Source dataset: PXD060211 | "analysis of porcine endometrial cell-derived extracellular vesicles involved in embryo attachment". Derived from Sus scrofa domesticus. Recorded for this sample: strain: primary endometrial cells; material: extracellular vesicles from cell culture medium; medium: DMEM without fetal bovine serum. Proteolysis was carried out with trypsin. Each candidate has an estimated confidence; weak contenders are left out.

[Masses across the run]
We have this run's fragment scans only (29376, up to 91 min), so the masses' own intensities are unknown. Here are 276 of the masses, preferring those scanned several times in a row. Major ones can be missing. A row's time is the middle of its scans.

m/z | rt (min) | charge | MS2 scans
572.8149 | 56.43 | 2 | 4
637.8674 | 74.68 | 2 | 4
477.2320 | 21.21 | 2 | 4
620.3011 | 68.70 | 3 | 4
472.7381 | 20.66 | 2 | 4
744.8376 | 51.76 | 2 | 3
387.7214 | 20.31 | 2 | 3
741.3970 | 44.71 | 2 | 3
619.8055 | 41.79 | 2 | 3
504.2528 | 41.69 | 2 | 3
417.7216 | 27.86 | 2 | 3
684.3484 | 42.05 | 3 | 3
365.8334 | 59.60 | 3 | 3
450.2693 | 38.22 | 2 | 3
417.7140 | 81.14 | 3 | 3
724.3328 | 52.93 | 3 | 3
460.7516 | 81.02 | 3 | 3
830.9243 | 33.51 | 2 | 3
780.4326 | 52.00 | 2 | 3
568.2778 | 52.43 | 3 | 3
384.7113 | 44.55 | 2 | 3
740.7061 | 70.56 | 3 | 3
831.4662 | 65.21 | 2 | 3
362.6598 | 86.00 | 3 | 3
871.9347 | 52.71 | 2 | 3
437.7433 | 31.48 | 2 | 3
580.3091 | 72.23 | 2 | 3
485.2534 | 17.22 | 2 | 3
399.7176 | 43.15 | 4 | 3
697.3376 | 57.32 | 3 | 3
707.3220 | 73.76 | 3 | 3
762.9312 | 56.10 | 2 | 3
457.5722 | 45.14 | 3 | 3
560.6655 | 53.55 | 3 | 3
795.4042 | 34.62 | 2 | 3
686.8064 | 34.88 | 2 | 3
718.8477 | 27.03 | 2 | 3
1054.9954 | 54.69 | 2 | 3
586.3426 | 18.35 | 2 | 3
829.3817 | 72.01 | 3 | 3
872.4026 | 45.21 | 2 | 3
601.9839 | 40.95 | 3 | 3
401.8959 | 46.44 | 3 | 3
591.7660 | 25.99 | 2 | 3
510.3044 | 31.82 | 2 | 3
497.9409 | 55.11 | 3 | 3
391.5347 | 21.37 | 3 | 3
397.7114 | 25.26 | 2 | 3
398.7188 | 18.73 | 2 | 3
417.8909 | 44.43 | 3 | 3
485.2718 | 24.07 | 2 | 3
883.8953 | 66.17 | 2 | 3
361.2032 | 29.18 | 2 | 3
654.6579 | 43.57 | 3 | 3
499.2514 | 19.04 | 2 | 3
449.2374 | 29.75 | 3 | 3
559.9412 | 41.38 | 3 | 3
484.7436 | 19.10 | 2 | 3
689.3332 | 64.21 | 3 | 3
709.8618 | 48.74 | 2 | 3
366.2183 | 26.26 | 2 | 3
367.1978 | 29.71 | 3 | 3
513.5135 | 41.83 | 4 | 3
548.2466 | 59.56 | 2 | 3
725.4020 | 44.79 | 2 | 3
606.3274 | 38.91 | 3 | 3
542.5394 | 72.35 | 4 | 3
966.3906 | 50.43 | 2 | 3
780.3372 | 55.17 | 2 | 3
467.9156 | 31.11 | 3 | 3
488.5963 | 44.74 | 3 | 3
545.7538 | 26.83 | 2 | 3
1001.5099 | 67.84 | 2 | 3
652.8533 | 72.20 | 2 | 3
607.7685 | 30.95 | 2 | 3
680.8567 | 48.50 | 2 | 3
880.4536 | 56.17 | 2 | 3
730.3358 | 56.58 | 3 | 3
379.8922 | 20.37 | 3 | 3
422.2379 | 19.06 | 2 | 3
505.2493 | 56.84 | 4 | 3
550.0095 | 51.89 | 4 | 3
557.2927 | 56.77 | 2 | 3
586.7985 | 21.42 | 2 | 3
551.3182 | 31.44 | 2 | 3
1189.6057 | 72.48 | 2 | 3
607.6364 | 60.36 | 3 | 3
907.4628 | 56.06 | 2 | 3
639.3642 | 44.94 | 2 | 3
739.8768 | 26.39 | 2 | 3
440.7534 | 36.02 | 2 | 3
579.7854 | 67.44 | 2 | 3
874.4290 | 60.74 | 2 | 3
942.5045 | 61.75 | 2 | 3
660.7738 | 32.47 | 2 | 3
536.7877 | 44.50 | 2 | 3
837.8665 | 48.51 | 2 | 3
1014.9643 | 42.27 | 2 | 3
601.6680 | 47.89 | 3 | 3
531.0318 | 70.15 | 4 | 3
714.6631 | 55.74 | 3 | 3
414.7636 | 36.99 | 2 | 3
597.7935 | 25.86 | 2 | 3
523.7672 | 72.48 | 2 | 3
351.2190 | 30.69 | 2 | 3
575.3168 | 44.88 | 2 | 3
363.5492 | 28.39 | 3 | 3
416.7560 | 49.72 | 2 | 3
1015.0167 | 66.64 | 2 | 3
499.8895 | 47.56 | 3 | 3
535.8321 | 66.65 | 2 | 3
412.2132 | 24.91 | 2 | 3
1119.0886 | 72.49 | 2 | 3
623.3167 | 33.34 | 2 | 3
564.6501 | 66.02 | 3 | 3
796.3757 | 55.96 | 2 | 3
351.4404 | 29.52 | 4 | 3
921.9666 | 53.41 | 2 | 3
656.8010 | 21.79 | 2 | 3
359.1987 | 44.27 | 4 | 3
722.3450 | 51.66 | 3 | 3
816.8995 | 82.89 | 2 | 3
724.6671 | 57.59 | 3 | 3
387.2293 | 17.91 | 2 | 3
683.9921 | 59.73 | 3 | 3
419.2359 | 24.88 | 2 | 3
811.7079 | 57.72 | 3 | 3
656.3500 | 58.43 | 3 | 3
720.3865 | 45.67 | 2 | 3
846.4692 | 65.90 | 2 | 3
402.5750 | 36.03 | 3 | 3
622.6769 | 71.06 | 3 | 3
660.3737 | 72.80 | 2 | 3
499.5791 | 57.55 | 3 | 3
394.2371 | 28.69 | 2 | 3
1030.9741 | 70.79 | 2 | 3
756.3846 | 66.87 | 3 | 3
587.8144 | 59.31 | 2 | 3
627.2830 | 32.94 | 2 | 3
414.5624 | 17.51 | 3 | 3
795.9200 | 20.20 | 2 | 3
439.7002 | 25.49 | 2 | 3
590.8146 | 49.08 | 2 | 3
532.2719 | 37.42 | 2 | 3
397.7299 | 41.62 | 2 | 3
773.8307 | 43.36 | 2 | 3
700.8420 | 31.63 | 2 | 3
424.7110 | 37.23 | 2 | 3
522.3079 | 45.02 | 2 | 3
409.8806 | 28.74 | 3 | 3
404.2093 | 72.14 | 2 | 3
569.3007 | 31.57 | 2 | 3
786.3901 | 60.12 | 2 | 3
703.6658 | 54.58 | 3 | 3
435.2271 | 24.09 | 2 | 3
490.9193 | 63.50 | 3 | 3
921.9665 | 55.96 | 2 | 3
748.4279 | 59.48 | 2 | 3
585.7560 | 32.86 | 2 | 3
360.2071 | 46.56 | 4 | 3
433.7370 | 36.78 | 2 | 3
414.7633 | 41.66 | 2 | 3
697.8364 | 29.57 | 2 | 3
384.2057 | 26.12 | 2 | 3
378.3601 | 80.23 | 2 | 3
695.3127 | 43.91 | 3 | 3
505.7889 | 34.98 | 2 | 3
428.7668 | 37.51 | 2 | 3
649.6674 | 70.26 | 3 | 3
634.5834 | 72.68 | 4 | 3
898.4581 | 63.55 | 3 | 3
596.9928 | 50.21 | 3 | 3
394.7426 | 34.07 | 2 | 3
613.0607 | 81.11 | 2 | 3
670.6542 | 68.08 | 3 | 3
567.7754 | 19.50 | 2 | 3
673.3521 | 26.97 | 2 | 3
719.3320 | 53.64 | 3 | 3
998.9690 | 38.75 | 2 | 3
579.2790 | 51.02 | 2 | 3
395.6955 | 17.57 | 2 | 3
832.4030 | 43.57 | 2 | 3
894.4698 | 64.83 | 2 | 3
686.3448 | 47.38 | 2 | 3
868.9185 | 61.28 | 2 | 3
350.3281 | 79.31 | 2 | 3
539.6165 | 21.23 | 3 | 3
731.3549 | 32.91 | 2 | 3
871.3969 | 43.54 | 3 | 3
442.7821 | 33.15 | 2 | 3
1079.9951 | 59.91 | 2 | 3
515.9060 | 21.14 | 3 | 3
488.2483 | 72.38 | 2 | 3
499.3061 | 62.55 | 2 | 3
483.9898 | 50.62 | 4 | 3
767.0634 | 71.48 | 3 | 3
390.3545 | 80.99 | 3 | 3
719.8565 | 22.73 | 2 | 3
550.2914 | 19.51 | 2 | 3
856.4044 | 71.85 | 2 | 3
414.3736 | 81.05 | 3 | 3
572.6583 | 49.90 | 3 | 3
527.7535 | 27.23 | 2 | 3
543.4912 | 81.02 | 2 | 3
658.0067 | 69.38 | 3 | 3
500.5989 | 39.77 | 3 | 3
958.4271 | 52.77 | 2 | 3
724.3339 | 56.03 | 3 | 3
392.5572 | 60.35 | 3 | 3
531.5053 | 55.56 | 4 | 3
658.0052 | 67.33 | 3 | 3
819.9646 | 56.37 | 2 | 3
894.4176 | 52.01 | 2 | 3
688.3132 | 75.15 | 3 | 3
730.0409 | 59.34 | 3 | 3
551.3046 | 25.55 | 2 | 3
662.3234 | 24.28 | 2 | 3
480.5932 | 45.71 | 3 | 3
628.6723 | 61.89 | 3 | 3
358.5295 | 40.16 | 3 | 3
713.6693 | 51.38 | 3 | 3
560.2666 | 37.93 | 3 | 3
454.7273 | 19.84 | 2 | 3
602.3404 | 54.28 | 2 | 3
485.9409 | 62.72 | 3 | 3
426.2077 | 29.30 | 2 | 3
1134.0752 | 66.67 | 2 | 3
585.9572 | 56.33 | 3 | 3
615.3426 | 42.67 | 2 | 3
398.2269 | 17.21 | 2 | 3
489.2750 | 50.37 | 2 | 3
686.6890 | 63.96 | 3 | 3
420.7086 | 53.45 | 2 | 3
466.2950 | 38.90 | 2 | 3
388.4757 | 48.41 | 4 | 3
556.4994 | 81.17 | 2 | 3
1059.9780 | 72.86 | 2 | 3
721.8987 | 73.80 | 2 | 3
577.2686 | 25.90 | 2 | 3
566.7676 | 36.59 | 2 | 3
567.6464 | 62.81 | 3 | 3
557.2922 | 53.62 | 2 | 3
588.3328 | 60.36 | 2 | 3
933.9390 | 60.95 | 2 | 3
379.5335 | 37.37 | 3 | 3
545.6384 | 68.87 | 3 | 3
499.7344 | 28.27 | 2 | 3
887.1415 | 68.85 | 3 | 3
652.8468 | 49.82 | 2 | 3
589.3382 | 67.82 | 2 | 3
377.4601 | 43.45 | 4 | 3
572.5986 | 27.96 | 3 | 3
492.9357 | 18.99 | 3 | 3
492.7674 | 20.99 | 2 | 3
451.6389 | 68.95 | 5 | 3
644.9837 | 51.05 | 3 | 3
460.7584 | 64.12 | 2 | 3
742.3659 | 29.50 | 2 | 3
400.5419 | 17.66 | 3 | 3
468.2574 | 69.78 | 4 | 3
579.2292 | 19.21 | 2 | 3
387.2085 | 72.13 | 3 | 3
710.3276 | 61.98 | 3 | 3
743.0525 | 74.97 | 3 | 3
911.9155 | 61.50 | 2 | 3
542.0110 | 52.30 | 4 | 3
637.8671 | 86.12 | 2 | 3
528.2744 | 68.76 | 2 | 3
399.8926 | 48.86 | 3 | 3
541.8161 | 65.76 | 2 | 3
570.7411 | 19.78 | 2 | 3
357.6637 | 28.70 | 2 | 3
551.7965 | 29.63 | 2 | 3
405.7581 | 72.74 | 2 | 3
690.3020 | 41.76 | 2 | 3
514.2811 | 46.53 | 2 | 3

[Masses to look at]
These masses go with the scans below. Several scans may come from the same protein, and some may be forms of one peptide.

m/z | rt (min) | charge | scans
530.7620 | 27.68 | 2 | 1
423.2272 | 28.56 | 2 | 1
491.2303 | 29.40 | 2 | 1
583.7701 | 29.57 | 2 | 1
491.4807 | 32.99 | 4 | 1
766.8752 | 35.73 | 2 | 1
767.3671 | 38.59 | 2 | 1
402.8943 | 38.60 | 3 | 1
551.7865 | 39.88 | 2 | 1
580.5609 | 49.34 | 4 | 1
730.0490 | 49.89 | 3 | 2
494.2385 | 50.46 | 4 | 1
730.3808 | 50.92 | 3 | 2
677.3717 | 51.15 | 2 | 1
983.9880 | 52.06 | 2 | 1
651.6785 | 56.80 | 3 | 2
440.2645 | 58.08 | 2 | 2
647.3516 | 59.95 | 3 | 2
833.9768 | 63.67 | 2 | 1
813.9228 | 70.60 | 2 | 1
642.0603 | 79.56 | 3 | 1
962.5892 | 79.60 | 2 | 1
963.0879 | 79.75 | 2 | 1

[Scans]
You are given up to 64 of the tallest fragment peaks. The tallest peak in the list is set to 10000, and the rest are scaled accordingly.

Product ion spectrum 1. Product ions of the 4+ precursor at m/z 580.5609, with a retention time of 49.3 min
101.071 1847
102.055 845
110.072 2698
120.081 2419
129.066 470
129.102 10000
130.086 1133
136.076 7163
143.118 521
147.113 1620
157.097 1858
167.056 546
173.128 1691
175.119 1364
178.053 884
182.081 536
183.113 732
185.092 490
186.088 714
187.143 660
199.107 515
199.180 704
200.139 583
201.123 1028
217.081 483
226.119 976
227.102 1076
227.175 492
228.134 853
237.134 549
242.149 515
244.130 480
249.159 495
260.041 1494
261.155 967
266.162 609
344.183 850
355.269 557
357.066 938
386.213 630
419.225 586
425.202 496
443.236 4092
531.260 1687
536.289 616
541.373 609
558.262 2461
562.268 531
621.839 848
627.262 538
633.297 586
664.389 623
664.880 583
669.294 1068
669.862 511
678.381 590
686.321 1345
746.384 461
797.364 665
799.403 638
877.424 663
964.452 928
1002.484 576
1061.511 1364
Proposed sequence: KLISVDKEQSNIYLQN[Deamidated]GPNR at M+2 (80%)
From: Ceruloplasmin (I3VKE6), if the peptide is right
Ions assigned: y1 = 175.12, y3 = 386.21, y4 = 443.24, y5 = 558.26, y6 = 686.32, y7 = 799.40, b3 = 355.27, b5 = 541.37, b11++ = 621.84, b12++ = 678.38, y6-NH3 = 669.29, b12-NH3++ = 669.86, imm. Q = 101.07, imm. E = 102.06, imm. Y = 136.08

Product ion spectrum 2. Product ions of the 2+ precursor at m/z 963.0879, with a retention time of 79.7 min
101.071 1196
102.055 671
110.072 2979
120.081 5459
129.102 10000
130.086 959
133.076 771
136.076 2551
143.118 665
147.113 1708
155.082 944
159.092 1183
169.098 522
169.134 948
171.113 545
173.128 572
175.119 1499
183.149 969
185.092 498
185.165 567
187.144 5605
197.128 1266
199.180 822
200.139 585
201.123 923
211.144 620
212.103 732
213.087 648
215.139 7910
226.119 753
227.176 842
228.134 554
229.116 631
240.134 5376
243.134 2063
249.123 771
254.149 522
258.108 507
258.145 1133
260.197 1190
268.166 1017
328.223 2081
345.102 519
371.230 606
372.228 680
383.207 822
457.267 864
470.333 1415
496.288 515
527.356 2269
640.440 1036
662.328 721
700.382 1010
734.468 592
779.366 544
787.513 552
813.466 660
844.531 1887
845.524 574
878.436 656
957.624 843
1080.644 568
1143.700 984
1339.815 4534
Proposed sequence: TIIEKPVWLGFLGPIIK at M+1 (99%)
From: Ceruloplasmin (I3VKE6)
Ions assigned: y1 = 147.11, y2 = 260.20, y4 = 470.33, y5 = 527.36, y6 = 640.44, y7 = 787.51, y8 = 844.53, y9 = 957.62, y10 = 1143.70, y12 = 1339.82, b2 = 215.14, b3 = 328.22, b4 = 457.27, b9 = 1080.64, y1-H2O = 129.10, y1-NH3 = 130.09, b2-H2O = 197.13, a2 = 187.14, internal-LG-CO = 143.12, internal-GP = 155.08, internal-LG = 171.11, internal-PI-CO = 183.15, internal-II-CO = 199.18, internal-PI = 211.14, internal-II = 227.18, internal-EK-H2O = 240.13, internal-IE = 243.13, internal-EK = 258.15, internal-LGP = 268.17, internal-IEK = 371.23, internal-PVW = 383.21, internal-PVWL = 496.29, internal-PVWLGF = 700.38, imm. E = 102.06, imm. F = 120.08, imm. W = 159.09

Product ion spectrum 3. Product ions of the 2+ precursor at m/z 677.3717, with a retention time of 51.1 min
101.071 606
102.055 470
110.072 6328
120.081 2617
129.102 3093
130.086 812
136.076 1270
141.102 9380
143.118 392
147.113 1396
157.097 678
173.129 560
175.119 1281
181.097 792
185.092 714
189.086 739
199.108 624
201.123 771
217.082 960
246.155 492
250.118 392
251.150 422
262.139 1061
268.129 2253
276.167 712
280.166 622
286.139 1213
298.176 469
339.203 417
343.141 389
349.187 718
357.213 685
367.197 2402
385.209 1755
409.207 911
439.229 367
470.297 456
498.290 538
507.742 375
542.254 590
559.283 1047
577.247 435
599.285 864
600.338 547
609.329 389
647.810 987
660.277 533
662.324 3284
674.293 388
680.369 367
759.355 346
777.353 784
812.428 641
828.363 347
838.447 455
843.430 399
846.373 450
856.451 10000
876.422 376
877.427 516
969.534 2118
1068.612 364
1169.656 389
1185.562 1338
Proposed sequence: SPTVIPTVPGETR (99%)
From: Ceruloplasmin (I3VKE6)
Ions assigned: y1 = 175.12, y2 = 276.17, y5 = 559.28, y8 = 856.45, y9 = 969.53, y10 = 1068.61, y11 = 1169.66, b2 = 185.09, b3 = 286.14, b4 = 385.21, b5 = 498.29, y5-NH3 = 542.25, y8-H2O = 838.45, b3-H2O = 268.13, b4-H2O = 367.20, a2 = 157.10, a4 = 357.21, a5 = 470.30, internal-PTV-H2O = 280.17, internal-PTV = 298.18, imm. E = 102.06

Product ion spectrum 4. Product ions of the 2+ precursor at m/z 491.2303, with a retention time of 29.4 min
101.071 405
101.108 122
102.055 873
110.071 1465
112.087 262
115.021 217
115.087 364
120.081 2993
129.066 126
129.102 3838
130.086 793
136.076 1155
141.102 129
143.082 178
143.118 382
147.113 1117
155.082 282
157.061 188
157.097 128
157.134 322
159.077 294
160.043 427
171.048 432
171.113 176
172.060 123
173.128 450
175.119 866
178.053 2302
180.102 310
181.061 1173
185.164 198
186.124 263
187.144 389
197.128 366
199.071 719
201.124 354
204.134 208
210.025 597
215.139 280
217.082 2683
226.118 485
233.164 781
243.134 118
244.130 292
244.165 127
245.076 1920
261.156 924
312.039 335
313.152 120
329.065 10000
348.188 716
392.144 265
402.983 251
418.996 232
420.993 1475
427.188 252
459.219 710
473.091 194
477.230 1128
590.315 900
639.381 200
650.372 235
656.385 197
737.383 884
Proposed sequence: DEFIESNK (99%)
From: Ceruloplasmin (I3VKE6)
Ions assigned: y1 = 147.11, y2 = 261.16, y3 = 348.19, y4 = 477.23, y5 = 590.32, y6 = 737.38, b2 = 245.08, b3 = 392.14, y1-H2O = 129.10, y1-NH3 = 130.09, y2-NH3 = 244.13, y4-H2O = 459.22, a2 = 217.08, imm. K = 101.11, imm. E = 102.06, imm. F = 120.08

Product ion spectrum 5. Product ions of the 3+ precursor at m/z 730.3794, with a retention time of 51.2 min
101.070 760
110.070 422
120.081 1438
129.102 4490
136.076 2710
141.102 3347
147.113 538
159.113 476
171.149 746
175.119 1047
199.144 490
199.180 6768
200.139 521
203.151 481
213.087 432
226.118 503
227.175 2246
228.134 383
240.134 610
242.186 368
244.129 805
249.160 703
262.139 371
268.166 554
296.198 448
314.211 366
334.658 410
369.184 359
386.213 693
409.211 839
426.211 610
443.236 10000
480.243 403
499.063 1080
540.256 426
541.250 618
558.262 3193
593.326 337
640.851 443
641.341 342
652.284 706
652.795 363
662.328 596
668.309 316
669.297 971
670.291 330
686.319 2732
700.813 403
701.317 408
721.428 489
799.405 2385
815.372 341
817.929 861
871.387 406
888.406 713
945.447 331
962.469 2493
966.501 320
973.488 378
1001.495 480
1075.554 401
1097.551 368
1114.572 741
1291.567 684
Proposed sequence: LISVDKEQSNIYLQN[Deamidated]GPNR (99%)
From: Ceruloplasmin (I3VKE6)
Ions assigned: y1 = 175.12, y3 = 386.21, y4 = 443.24, y5 = 558.26, y6 = 686.32, y7 = 799.41, y8 = 962.47, y9 = 1075.55, b2 = 227.18, b3 = 314.21, b10 = 1114.57, y3-NH3 = 369.18, y4-NH3 = 426.21, y6-NH3 = 669.30, y8-NH3 = 945.45, b3-H2O = 296.20, b10-NH3 = 1097.55, a2 = 199.18, internal-NI-CO = 200.14, internal-NI = 228.13, internal-DK = 244.13, imm. Q = 101.07, imm. Y = 136.08

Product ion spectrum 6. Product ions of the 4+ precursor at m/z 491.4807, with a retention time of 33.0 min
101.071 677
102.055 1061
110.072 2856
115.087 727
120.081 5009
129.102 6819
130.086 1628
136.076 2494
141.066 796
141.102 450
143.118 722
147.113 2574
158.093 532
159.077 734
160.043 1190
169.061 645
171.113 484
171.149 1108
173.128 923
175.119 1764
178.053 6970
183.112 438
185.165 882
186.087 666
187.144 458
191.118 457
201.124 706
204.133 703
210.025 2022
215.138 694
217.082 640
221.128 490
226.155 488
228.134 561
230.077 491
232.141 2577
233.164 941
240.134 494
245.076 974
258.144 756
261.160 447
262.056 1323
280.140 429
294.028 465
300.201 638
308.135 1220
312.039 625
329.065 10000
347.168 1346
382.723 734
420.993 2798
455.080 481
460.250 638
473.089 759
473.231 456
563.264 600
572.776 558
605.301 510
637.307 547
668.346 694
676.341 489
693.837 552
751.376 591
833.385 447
Proposed sequence: ANDEFIESNKM[Oxidation]HAIN[Deamidated]GR (98%)
From: Ceruloplasmin (I3VKE6)
Ions assigned: y1 = 175.12, y2 = 232.14, y3 = 347.17, y4 = 460.25, y6 = 668.35, y10++ = 572.78, y11++ = 637.31, y12++ = 693.84, b2 = 186.09, y11-CH4SO++ = 605.30, b2-NH3 = 169.06, a2 = 158.09, imm. E = 102.06, imm. H = 110.07, imm. F = 120.08

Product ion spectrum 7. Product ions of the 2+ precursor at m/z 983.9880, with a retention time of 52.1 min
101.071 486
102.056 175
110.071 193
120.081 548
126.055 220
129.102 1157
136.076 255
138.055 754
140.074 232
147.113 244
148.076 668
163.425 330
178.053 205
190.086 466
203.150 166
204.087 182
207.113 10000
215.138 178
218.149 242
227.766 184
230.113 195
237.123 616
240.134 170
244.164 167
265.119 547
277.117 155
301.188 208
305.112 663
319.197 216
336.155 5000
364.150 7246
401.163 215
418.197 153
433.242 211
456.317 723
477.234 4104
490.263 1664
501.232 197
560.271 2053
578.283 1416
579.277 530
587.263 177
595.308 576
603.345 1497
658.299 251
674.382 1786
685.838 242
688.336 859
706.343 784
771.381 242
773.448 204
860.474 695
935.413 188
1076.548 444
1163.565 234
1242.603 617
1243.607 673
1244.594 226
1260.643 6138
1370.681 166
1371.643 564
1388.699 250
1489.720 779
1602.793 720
Proposed sequence: not identified

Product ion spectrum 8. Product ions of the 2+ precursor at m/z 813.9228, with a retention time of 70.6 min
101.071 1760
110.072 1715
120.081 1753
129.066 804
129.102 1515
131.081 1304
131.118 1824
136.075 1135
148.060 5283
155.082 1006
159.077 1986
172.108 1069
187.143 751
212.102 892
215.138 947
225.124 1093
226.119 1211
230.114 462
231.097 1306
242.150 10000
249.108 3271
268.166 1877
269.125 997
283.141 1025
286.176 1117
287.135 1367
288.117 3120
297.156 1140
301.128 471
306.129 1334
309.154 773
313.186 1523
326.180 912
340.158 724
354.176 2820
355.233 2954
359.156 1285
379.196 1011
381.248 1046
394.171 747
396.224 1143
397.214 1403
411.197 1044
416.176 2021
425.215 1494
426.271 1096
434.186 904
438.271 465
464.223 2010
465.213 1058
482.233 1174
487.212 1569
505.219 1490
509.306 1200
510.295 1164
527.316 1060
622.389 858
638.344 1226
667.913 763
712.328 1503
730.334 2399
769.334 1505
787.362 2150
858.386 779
Proposed sequence: LQLATLEAGPGAAGAGTE (99%)
From: Transmembrane protein 238 (TMEM238, A0A4X1UHX8)
Ions assigned: y1 = 148.06, y2 = 249.11, y3 = 306.13, y5 = 434.19, y6 = 505.22, y9 = 730.33, y10 = 787.36, y11 = 858.39, b2 = 242.15, b3 = 355.23, b4 = 426.27, b5 = 527.32, y2-H2O = 231.10, y3-H2O = 288.12, y4-H2O = 359.16, y5-H2O = 416.18, y6-H2O = 487.21, y9-H2O = 712.33, b2-NH3 = 225.12, b5-H2O = 509.31, b5-NH3 = 510.30, b6-H2O = 622.39, internal-AG = 129.07, internal-GT-CO = 131.08, internal-GP = 155.08, internal-GT = 159.08, internal-TL-CO = 187.14, internal-GPG = 212.10, internal-TL = 215.14, internal-AGP = 226.12, internal-AGT = 230.11, internal-LAT-H2O = 268.17, internal-AGPG = 283.14, internal-LAT = 286.18, internal-GAGT = 287.14, internal-PGAA = 297.16, internal-QLA = 313.19, internal-PGAAG = 354.18, internal-PGAAGA = 425.22, imm. Q = 101.07

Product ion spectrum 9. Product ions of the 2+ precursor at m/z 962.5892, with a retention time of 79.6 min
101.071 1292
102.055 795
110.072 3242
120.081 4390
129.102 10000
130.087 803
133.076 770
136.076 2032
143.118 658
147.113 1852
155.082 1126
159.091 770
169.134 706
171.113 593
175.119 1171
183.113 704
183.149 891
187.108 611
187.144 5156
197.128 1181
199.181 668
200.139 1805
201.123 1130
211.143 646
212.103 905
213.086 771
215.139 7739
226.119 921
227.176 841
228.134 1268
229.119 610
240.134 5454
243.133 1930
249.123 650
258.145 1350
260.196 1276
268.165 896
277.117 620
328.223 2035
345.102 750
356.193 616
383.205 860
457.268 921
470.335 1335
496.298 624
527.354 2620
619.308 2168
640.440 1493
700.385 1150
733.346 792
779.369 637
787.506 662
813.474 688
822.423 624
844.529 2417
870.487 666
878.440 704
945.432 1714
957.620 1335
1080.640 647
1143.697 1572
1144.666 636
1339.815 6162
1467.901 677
Proposed sequence: TIIEKPVWLGFLGPIIK (99%)
From: Ceruloplasmin (I3VKE6)
Ions assigned: y1 = 147.11, y2 = 260.20, y4 = 470.34, y5 = 527.35, y6 = 640.44, y7 = 787.51, y8 = 844.53, y9 = 957.62, y10 = 1143.70, y12 = 1339.82, y13 = 1467.90, b2 = 215.14, b3 = 328.22, b4 = 457.27, b9 = 1080.64, y1-H2O = 129.10, y1-NH3 = 130.09, b2-H2O = 197.13, a2 = 187.14, internal-LG-CO = 143.12, internal-GP = 155.08, internal-LG = 171.11, internal-PI-CO = 183.15, internal-II-CO = 199.18, internal-PI = 211.14, internal-II = 227.18, internal-EK-H2O = 240.13, internal-IE = 243.13, internal-EK = 258.15, internal-LGP = 268.17, internal-PVW = 383.21, internal-PVWLGF = 700.39, imm. E = 102.06, imm. F = 120.08, imm. W = 159.09

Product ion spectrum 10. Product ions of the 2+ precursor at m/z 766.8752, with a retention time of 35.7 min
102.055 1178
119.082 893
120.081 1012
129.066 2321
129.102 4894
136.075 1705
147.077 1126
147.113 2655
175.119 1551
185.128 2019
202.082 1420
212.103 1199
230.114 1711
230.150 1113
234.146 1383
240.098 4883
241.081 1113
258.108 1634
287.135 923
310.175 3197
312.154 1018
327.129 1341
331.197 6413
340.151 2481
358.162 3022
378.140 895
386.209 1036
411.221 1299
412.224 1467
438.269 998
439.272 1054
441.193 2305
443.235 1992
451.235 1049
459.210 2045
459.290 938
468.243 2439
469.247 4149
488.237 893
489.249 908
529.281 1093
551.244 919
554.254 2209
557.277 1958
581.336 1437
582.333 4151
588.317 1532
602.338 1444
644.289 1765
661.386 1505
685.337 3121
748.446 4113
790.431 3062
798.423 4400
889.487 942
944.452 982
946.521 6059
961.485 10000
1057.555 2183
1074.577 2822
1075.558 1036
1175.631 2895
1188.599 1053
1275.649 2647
Against scan 5, the neutral mass is about 656.38 Da lighter. Recurring here: scan 5's y1, y3 and y4.
Proposed sequence: EQSNIYLQNGPNR (99%)
From: Ceruloplasmin (I3VKE6)
Ions assigned: y1 = 175.12, y3 = 386.21, y4 = 443.24, y5 = 557.28, y6 = 685.34, y7 = 798.42, y8 = 961.49, y9 = 1074.58, y10 = 1188.60, y11 = 1275.65, b2 = 258.11, y8-NH3 = 944.45, y9-NH3 = 1057.56, y9-NH3++ = 529.28, b2-H2O = 240.10, b2-NH3 = 241.08, b3-H2O = 327.13, b5-H2O = 554.25, a1 = 102.06, a2 = 230.11, imm. Y = 136.08

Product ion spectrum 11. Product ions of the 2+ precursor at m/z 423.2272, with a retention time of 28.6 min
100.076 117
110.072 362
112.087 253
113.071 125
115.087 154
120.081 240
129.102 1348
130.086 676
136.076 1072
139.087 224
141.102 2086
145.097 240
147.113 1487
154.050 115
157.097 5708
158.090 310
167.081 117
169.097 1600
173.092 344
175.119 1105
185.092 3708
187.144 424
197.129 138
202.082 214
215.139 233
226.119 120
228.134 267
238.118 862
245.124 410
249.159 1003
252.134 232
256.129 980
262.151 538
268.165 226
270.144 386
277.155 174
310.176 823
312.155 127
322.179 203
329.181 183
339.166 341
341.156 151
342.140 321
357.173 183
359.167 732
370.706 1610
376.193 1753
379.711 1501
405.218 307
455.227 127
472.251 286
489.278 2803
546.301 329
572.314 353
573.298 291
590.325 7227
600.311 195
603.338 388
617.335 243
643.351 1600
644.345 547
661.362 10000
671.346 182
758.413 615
Proposed sequence: SPAQLSSR (98%)
From: Nuclear receptor-binding protein 2 (A0A8D1DK77)
Ions assigned: y1 = 175.12, y2 = 262.15, y5 = 590.33, y6 = 661.36, y7 = 758.41, y7++ = 379.71, b2 = 185.09, b3 = 256.13, y1-NH3 = 158.09, y2-NH3 = 245.12, y5-H2O = 572.31, y5-NH3 = 573.30, y6-H2O = 643.35, y6-H2O++ = 322.18, y7-H2O++ = 370.71, b2-H2O = 167.08, b3-H2O = 238.12, a2 = 157.10, a3 = 228.13, internal-PA-CO = 141.10, internal-PA = 169.10, internal-QLS = 329.18, imm. R-NH3 = 112.09

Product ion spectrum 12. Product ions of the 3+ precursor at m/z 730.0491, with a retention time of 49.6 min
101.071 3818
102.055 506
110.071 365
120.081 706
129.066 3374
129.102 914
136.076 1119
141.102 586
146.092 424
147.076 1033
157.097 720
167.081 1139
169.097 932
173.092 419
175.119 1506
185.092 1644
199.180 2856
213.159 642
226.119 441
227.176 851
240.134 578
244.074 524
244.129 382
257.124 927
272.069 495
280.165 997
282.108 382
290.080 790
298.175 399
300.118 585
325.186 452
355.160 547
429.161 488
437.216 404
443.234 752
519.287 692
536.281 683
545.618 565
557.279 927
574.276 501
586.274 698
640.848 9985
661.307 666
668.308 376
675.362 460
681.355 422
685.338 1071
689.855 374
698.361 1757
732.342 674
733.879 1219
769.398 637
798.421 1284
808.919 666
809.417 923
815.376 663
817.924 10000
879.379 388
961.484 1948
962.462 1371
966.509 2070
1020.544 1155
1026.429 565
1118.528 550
Compared with scan 5, this peptide measures about 0.99 Da lighter. Shared peaks include that scan's b2, y1 and y4. Moved by the same mass: that scan's y5 to 557.28, y6 to 685.34, y7 to 798.42, y8 to 961.48.
Proposed sequence: LISVDKEQSNIYLQNGPNR (90%)
From: Ceruloplasmin (I3VKE6)
Ions assigned: y1 = 175.12, y4 = 443.23, y5 = 557.28, y6 = 685.34, y7 = 798.42, y8 = 961.48, b2 = 227.18, y6-NH3 = 668.31, a2 = 199.18, imm. Q = 101.07, imm. E = 102.06, imm. Y = 136.08

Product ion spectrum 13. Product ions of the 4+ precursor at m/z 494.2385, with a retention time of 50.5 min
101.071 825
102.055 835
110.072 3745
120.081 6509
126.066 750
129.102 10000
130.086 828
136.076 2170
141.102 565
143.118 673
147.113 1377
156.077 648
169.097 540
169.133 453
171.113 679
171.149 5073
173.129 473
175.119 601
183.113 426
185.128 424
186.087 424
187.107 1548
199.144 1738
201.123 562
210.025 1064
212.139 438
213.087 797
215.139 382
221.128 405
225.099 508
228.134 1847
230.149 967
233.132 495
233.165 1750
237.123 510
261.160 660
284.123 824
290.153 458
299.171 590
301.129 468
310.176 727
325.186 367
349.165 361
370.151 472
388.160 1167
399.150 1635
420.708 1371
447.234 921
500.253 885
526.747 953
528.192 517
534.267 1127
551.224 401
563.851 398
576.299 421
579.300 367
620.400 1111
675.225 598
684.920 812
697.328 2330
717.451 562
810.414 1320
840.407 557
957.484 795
Proposed sequence: TKPADDEM[Oxidation]LFIYSHYK (99%)
From: Acyl-CoA-binding protein (DBI, P12026)
Ions assigned: y1 = 147.11, y2 = 310.18, y3 = 447.23, y4 = 534.27, y5 = 697.33, y5++ = 349.17, y6 = 810.41, y7 = 957.48, b2 = 230.15, y1-H2O = 129.10, y1-NH3 = 130.09, b2-H2O = 212.14, internal-PAD = 284.12, internal-YSH-H2O = 370.15, internal-YSH = 388.16, internal-PADD = 399.15, internal-PADDE = 528.19, internal-YSHY = 551.22, internal-PADDEM[Oxidation] = 675.23, imm. E = 102.06, imm. H = 110.07, imm. F = 120.08, imm. Y = 136.08

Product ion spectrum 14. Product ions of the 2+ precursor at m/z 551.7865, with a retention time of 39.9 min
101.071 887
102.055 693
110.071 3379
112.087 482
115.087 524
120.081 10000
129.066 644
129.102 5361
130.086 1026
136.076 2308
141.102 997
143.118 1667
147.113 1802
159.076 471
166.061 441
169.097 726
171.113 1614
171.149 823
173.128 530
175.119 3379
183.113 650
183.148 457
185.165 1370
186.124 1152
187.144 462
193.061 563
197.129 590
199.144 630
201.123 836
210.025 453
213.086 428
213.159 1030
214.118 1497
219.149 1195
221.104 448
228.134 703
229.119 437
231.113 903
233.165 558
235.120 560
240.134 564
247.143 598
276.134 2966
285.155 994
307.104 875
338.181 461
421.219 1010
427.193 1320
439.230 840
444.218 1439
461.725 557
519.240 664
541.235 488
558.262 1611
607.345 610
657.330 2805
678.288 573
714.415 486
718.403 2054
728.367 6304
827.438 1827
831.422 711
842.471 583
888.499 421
Proposed sequence: GAFVAVNPGDR (99%)
From: Thiopurine S-methyltransferase (A0A4X1VMC4)
Ions assigned: y1 = 175.12, y4 = 444.22, y5 = 558.26, y6 = 657.33, y7 = 728.37, y8 = 827.44, b2 = 129.07, b3 = 276.13, y4-NH3 = 427.19, y5-NH3 = 541.24, a2 = 101.07, internal-VA-CO = 143.12, internal-VA = 171.11, internal-VN-CO = 186.12, internal-VN = 214.12, internal-FV-CO = 219.15, internal-FV = 247.14, internal-AVN = 285.16, imm. R-NH3 = 112.09, imm. F = 120.08

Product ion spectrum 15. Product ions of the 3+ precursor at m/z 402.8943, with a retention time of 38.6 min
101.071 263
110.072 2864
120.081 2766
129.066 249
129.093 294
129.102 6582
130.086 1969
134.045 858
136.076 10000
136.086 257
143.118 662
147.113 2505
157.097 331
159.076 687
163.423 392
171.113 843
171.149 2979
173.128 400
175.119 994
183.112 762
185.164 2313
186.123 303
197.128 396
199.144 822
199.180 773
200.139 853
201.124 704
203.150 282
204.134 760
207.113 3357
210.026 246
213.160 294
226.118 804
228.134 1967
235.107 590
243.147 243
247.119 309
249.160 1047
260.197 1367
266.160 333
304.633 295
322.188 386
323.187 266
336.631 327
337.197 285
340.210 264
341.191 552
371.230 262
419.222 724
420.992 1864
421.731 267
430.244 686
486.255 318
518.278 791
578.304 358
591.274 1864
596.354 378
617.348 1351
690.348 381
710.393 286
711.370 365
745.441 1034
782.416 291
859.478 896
Proposed sequence: AYINKVEELK (95%)
From: Acyl-CoA-binding protein (DBI, P12026)
Ions assigned: y1 = 147.11, y2 = 260.20, y4 = 518.28, y5 = 617.35, y6 = 745.44, y7 = 859.48, y7++ = 430.24, b2 = 235.11, y1-H2O = 129.10, y1-NH3 = 130.09, y3-H2O = 371.23, y7-NH3++ = 421.73, a2 = 207.11, internal-KVEE = 486.26, imm. Y = 136.08

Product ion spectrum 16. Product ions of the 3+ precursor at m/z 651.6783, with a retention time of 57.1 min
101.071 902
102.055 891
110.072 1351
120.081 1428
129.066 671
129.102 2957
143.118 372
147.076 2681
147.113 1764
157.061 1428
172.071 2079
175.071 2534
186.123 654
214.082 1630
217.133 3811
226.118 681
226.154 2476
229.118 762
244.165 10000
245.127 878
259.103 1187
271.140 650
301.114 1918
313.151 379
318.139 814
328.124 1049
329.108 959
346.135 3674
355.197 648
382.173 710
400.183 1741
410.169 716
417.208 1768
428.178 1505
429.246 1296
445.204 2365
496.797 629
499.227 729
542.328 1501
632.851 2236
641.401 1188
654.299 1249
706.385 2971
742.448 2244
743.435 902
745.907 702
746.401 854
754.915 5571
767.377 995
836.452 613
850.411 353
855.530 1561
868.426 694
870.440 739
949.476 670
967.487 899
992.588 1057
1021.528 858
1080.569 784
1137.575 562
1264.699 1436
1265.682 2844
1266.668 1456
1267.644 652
Proposed sequence: unassigned

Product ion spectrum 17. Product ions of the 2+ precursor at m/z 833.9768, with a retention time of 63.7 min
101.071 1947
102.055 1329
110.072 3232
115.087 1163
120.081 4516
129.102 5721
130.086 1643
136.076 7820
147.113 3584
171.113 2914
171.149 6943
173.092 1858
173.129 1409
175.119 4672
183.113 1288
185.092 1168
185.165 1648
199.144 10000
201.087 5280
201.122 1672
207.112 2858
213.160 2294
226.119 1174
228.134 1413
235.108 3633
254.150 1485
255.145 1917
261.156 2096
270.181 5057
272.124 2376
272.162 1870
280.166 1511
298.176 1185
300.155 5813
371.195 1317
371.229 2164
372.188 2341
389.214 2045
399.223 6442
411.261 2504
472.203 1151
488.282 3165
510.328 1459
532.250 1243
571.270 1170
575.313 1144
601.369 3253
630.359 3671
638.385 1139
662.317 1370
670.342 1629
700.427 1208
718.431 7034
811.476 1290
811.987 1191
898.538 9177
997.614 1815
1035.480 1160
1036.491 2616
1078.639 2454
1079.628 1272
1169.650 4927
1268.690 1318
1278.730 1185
Proposed sequence: VVAEVGDVPTVLVQNK (99%)
From: Ras-related protein Rab-23 (F1RZV2)
Ions assigned: y1 = 147.11, y2 = 261.16, y3 = 389.21, y4 = 488.28, y5 = 601.37, y8 = 898.54, y11 = 1169.65, b2 = 199.14, b3 = 270.18, b4 = 399.22, b7 = 670.34, b13 = 1278.73, y1-H2O = 129.10, y1-NH3 = 130.09, y3-NH3 = 372.19, a2 = 171.15, a4 = 371.23, internal-VGD = 272.12, internal-VPT-H2O = 280.17, internal-VPT = 298.18, internal-VAE = 300.16, internal-VGDV = 371.20, internal-PTVL = 411.26, internal-PTVLV = 510.33, internal-PTVLVQ = 638.39, imm. Q = 101.07, imm. E = 102.06

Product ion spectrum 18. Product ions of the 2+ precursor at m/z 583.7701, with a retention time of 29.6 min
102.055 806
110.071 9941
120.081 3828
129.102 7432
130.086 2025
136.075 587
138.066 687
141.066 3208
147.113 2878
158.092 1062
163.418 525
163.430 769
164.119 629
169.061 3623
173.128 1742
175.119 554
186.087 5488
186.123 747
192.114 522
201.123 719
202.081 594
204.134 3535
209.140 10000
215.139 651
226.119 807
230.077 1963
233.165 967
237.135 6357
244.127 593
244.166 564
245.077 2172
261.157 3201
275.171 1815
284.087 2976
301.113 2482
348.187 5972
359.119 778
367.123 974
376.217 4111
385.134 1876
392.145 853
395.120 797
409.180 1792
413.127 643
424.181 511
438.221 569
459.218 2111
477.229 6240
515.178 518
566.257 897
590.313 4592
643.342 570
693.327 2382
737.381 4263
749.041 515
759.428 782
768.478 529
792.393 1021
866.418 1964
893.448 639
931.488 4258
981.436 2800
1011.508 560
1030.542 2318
Compared with scan 4, the neutral mass is about 185.08 Da heavier. The peaks in common include that scan's y1, y2, y3, y4, y5 and y6.
Proposed sequence: ANDEFIESNK (99%)
From: Ceruloplasmin (I3VKE6)
Ions assigned: y1 = 147.11, y2 = 261.16, y3 = 348.19, y4 = 477.23, y5 = 590.31, y6 = 737.38, y7 = 866.42, b2 = 186.09, b3 = 301.11, y1-H2O = 129.10, y1-NH3 = 130.09, y2-NH3 = 244.13, y4-H2O = 459.22, b2-NH3 = 169.06, b3-NH3 = 284.09, b4-NH3 = 413.13, a2 = 158.09, internal-NDE = 359.12, internal-DEF = 392.15, imm. E = 102.06, imm. F = 120.08
Further peaks fit a co-eluting peptide: HVGDLGNVTAGK (2+, m/z 584.31): y2 = 204.13, b2 = 237.14, y3 = 275.17, y4 = 376.22, b4 = 409.18, b7 = 693.33, b8 = 792.39, b9 = 893.45, y10 = 931.49

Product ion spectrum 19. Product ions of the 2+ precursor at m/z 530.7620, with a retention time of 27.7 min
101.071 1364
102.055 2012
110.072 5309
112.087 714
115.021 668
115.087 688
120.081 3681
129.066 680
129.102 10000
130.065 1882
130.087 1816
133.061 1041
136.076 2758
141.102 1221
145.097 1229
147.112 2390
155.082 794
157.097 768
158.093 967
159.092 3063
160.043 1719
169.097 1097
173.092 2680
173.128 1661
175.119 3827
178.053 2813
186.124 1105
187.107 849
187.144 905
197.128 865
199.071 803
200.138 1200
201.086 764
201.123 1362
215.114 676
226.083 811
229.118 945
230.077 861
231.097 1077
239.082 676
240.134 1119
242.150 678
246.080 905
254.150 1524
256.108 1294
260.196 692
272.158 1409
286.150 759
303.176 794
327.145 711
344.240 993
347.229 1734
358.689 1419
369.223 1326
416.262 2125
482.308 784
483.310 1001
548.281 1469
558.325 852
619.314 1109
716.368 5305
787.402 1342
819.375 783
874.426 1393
Proposed sequence: WSAPASSAAGR (99%)
From: Transmembrane protein 238 (TMEM238, A0A4X1UHX8)
Ions assigned: y1 = 175.12, y3 = 303.18, y6 = 548.28, y7 = 619.31, y8 = 716.37, y8++ = 358.69, y9 = 787.40, y10 = 874.43, y1-NH3 = 158.09, y2-NH3 = 215.11, y3-NH3 = 286.15, b2-H2O = 256.11, b3-H2O = 327.15, internal-APA = 240.13, imm. R-NH3 = 112.09, imm. W = 159.09

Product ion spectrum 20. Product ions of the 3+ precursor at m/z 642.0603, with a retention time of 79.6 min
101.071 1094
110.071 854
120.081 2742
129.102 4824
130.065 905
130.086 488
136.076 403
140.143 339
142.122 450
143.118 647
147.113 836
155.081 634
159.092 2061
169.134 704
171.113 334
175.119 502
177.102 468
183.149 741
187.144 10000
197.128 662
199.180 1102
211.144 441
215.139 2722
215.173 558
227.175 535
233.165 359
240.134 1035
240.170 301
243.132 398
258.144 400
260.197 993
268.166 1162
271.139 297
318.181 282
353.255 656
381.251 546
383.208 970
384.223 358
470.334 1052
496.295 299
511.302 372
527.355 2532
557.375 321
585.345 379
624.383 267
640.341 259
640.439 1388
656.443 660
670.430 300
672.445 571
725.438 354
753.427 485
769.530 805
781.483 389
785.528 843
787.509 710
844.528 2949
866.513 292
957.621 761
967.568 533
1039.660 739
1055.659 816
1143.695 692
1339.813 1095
The same neutral mass as scan 9, in a different charge state and at about the same time. Shared peaks include that scan's y4, y5, y6, y7, y8, y9, y10 and y12.
Proposed sequence: TIIEKPVWLGFLGPIIK (99%)
From: Ceruloplasmin (I3VKE6)
Ions assigned: y1 = 147.11, y2 = 260.20, y3++ = 187.14, y4 = 470.33, y5 = 527.36, y6 = 640.44, y7 = 787.51, y8 = 844.53, y9 = 957.62, y10 = 1143.70, y12 = 1339.81, b2 = 215.14, b7 = 781.48, b8 = 967.57, y1-H2O = 129.10, y1-NH3 = 130.09, b2-H2O = 197.13, internal-LG-CO = 143.12, internal-GP = 155.08, internal-LG = 171.11, internal-PI-CO = 183.15, internal-II-CO = 199.18, internal-PI = 211.14, internal-II = 227.18, internal-EK-H2O = 240.13, internal-IE = 243.13, internal-EK = 258.14, internal-LGP = 268.17, internal-LGF = 318.18, internal-LGPI = 381.25, internal-PVW = 383.21, internal-PVWL = 496.30, internal-KPVW = 511.30, imm. F = 120.08, imm. W = 159.09

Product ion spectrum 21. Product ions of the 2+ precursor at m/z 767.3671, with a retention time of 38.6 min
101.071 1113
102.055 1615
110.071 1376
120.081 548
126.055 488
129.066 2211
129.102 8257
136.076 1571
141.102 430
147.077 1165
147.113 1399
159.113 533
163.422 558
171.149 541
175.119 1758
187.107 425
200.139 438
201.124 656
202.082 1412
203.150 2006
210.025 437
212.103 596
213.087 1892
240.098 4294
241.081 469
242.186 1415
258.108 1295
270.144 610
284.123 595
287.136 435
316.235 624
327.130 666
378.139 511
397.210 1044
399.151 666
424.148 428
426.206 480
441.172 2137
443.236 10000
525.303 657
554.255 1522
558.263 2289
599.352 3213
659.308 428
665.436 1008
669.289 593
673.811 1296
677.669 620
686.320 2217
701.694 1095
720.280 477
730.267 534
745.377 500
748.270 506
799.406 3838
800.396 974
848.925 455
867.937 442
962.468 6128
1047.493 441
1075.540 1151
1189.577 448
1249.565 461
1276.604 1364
Against scan 10, the neutral mass is about 0.98 Da heavier. Shared peaks include scan 10's b2, y1 and y4. Moved by the same mass: scan 10's y5 to 558.26, y6 to 686.32, y7 to 799.41, y8 to 962.47, y9 to 1075.54.
Proposed sequence: EQSNIYLQN[Deamidated]GPNR (99%)
From: Ceruloplasmin (I3VKE6)
Ions assigned: y1 = 175.12, y4 = 443.24, y5 = 558.26, y6 = 686.32, y7 = 799.41, y8 = 962.47, y9 = 1075.54, y10 = 1189.58, b2 = 258.11, y4-NH3 = 426.21, y6-NH3 = 669.29, b2-H2O = 240.10, b2-NH3 = 241.08, b3-H2O = 327.13, b4-H2O = 441.17, b5-H2O = 554.26, a1 = 102.06, internal-SN = 202.08, internal-PN = 212.10, imm. Q = 101.07, imm. Y = 136.08

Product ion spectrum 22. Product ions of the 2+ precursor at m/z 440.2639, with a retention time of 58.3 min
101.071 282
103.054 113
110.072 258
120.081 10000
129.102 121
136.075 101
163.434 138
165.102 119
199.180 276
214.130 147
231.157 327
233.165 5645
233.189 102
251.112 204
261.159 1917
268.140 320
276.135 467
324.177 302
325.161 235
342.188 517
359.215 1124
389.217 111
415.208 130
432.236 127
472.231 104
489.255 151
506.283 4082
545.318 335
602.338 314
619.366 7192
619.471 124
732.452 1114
Proposed sequence: no reliable match

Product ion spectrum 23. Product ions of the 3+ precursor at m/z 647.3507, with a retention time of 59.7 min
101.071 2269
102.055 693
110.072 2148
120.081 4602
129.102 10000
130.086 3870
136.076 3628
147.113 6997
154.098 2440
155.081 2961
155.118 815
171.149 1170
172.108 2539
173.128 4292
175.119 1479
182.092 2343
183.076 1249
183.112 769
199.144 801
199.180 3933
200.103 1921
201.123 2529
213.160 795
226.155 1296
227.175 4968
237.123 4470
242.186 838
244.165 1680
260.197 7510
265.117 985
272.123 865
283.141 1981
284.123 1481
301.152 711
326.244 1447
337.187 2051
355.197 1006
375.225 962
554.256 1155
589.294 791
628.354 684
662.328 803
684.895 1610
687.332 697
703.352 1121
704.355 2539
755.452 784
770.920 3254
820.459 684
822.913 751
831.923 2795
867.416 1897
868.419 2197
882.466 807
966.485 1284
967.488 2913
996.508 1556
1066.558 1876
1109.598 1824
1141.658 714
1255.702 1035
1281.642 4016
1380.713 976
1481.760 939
Proposed sequence: QATVGDINTERPGILDLK (99%)
From: Acyl-CoA-binding protein (DBI, P12026)
Ions assigned: y1 = 147.11, y2 = 260.20, y3 = 375.23, y10 = 1141.66, y11 = 1255.70, y11++ = 628.35, y12++ = 684.90, y14++ = 770.92, y15++ = 820.46, b2 = 200.10, b3 = 301.15, y1-H2O = 129.10, y1-NH3 = 130.09, y2-H2O = 242.19, b2-H2O = 182.09, b2-NH3 = 183.08, b3-H2O = 283.14, b3-NH3 = 284.12, b6-H2O = 554.26, b16-H2O++ = 831.92, a1 = 101.07, a2 = 172.11, internal-VGD = 272.12, imm. E = 102.06

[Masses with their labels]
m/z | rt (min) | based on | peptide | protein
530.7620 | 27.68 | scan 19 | WSAPASSAAGR | TMEM238
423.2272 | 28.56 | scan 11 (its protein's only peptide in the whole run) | SPAQLSSR | Nuclear receptor-binding protein 2 (A0A8D1DK77) (rests on one peptide)
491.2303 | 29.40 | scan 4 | DEFIESNK | Ceruloplasmin (I3VKE6)
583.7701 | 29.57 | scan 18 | ANDEFIESNK | Ceruloplasmin (I3VKE6)
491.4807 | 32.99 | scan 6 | ANDEFIESNKM[Oxidation]HAIN[Deamidated]GR | Ceruloplasmin (I3VKE6)
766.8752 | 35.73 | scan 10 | EQSNIYLQNGPNR | Ceruloplasmin (I3VKE6)
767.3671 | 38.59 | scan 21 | EQSNIYLQN[Deamidated]GPNR | Ceruloplasmin (I3VKE6)
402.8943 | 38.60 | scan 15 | AYINKVEELK | DBI
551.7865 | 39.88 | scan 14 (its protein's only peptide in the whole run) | GAFVAVNPGDR | Thiopurine S-methyltransferase (A0A4X1VMC4) (rests on one peptide)
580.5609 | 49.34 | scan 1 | KLISVDKEQSNIYLQN[Deamidated]GPNR at M+2 (uncertain) | Ceruloplasmin (I3VKE6), if the peptide is right
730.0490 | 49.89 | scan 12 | LISVDKEQSNIYLQNGPNR | Ceruloplasmin (I3VKE6)
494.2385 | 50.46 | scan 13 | TKPADDEM[Oxidation]LFIYSHYK | DBI
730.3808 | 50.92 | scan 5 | LISVDKEQSNIYLQN[Deamidated]GPNR | Ceruloplasmin (I3VKE6)
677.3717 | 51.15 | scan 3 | SPTVIPTVPGETR | Ceruloplasmin (I3VKE6)
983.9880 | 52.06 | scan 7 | no label | -
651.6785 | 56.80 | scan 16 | no label | -
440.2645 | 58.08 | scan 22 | no label | -
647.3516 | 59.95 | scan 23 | QATVGDINTERPGILDLK | DBI
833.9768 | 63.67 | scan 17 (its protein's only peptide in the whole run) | VVAEVGDVPTVLVQNK | Ras-related protein Rab-23 (F1RZV2) (rests on one peptide)
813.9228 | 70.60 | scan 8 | LQLATLEAGPGAAGAGTE | TMEM238
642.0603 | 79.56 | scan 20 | TIIEKPVWLGFLGPIIK | Ceruloplasmin (I3VKE6)
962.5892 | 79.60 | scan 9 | TIIEKPVWLGFLGPIIK | Ceruloplasmin (I3VKE6)
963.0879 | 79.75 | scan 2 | TIIEKPVWLGFLGPIIK at M+1 | Ceruloplasmin (I3VKE6)

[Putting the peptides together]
- Scans 2, 3, 4, 5, 6, 9, 10, 12, 18, 20 and 21: 7 peptides of Ceruloplasmin (I3VKE6). These scans cover residues 44-62, 82-98, 843-855 and 948-964 of its 1100 residues. Scan 1 may belong here too.
- Scans 8 and 19: 2 peptides of Transmembrane protein 238 (TMEM238, A0A4X1UHX8). These scans cover residues 123-133 and 161-178 of its 178 residues.
- Scans 13, 15 and 23: 3 peptides of Acyl-CoA-binding protein (DBI, P12026). These scans cover residues 18-51 and 73-82 of its 87 residues.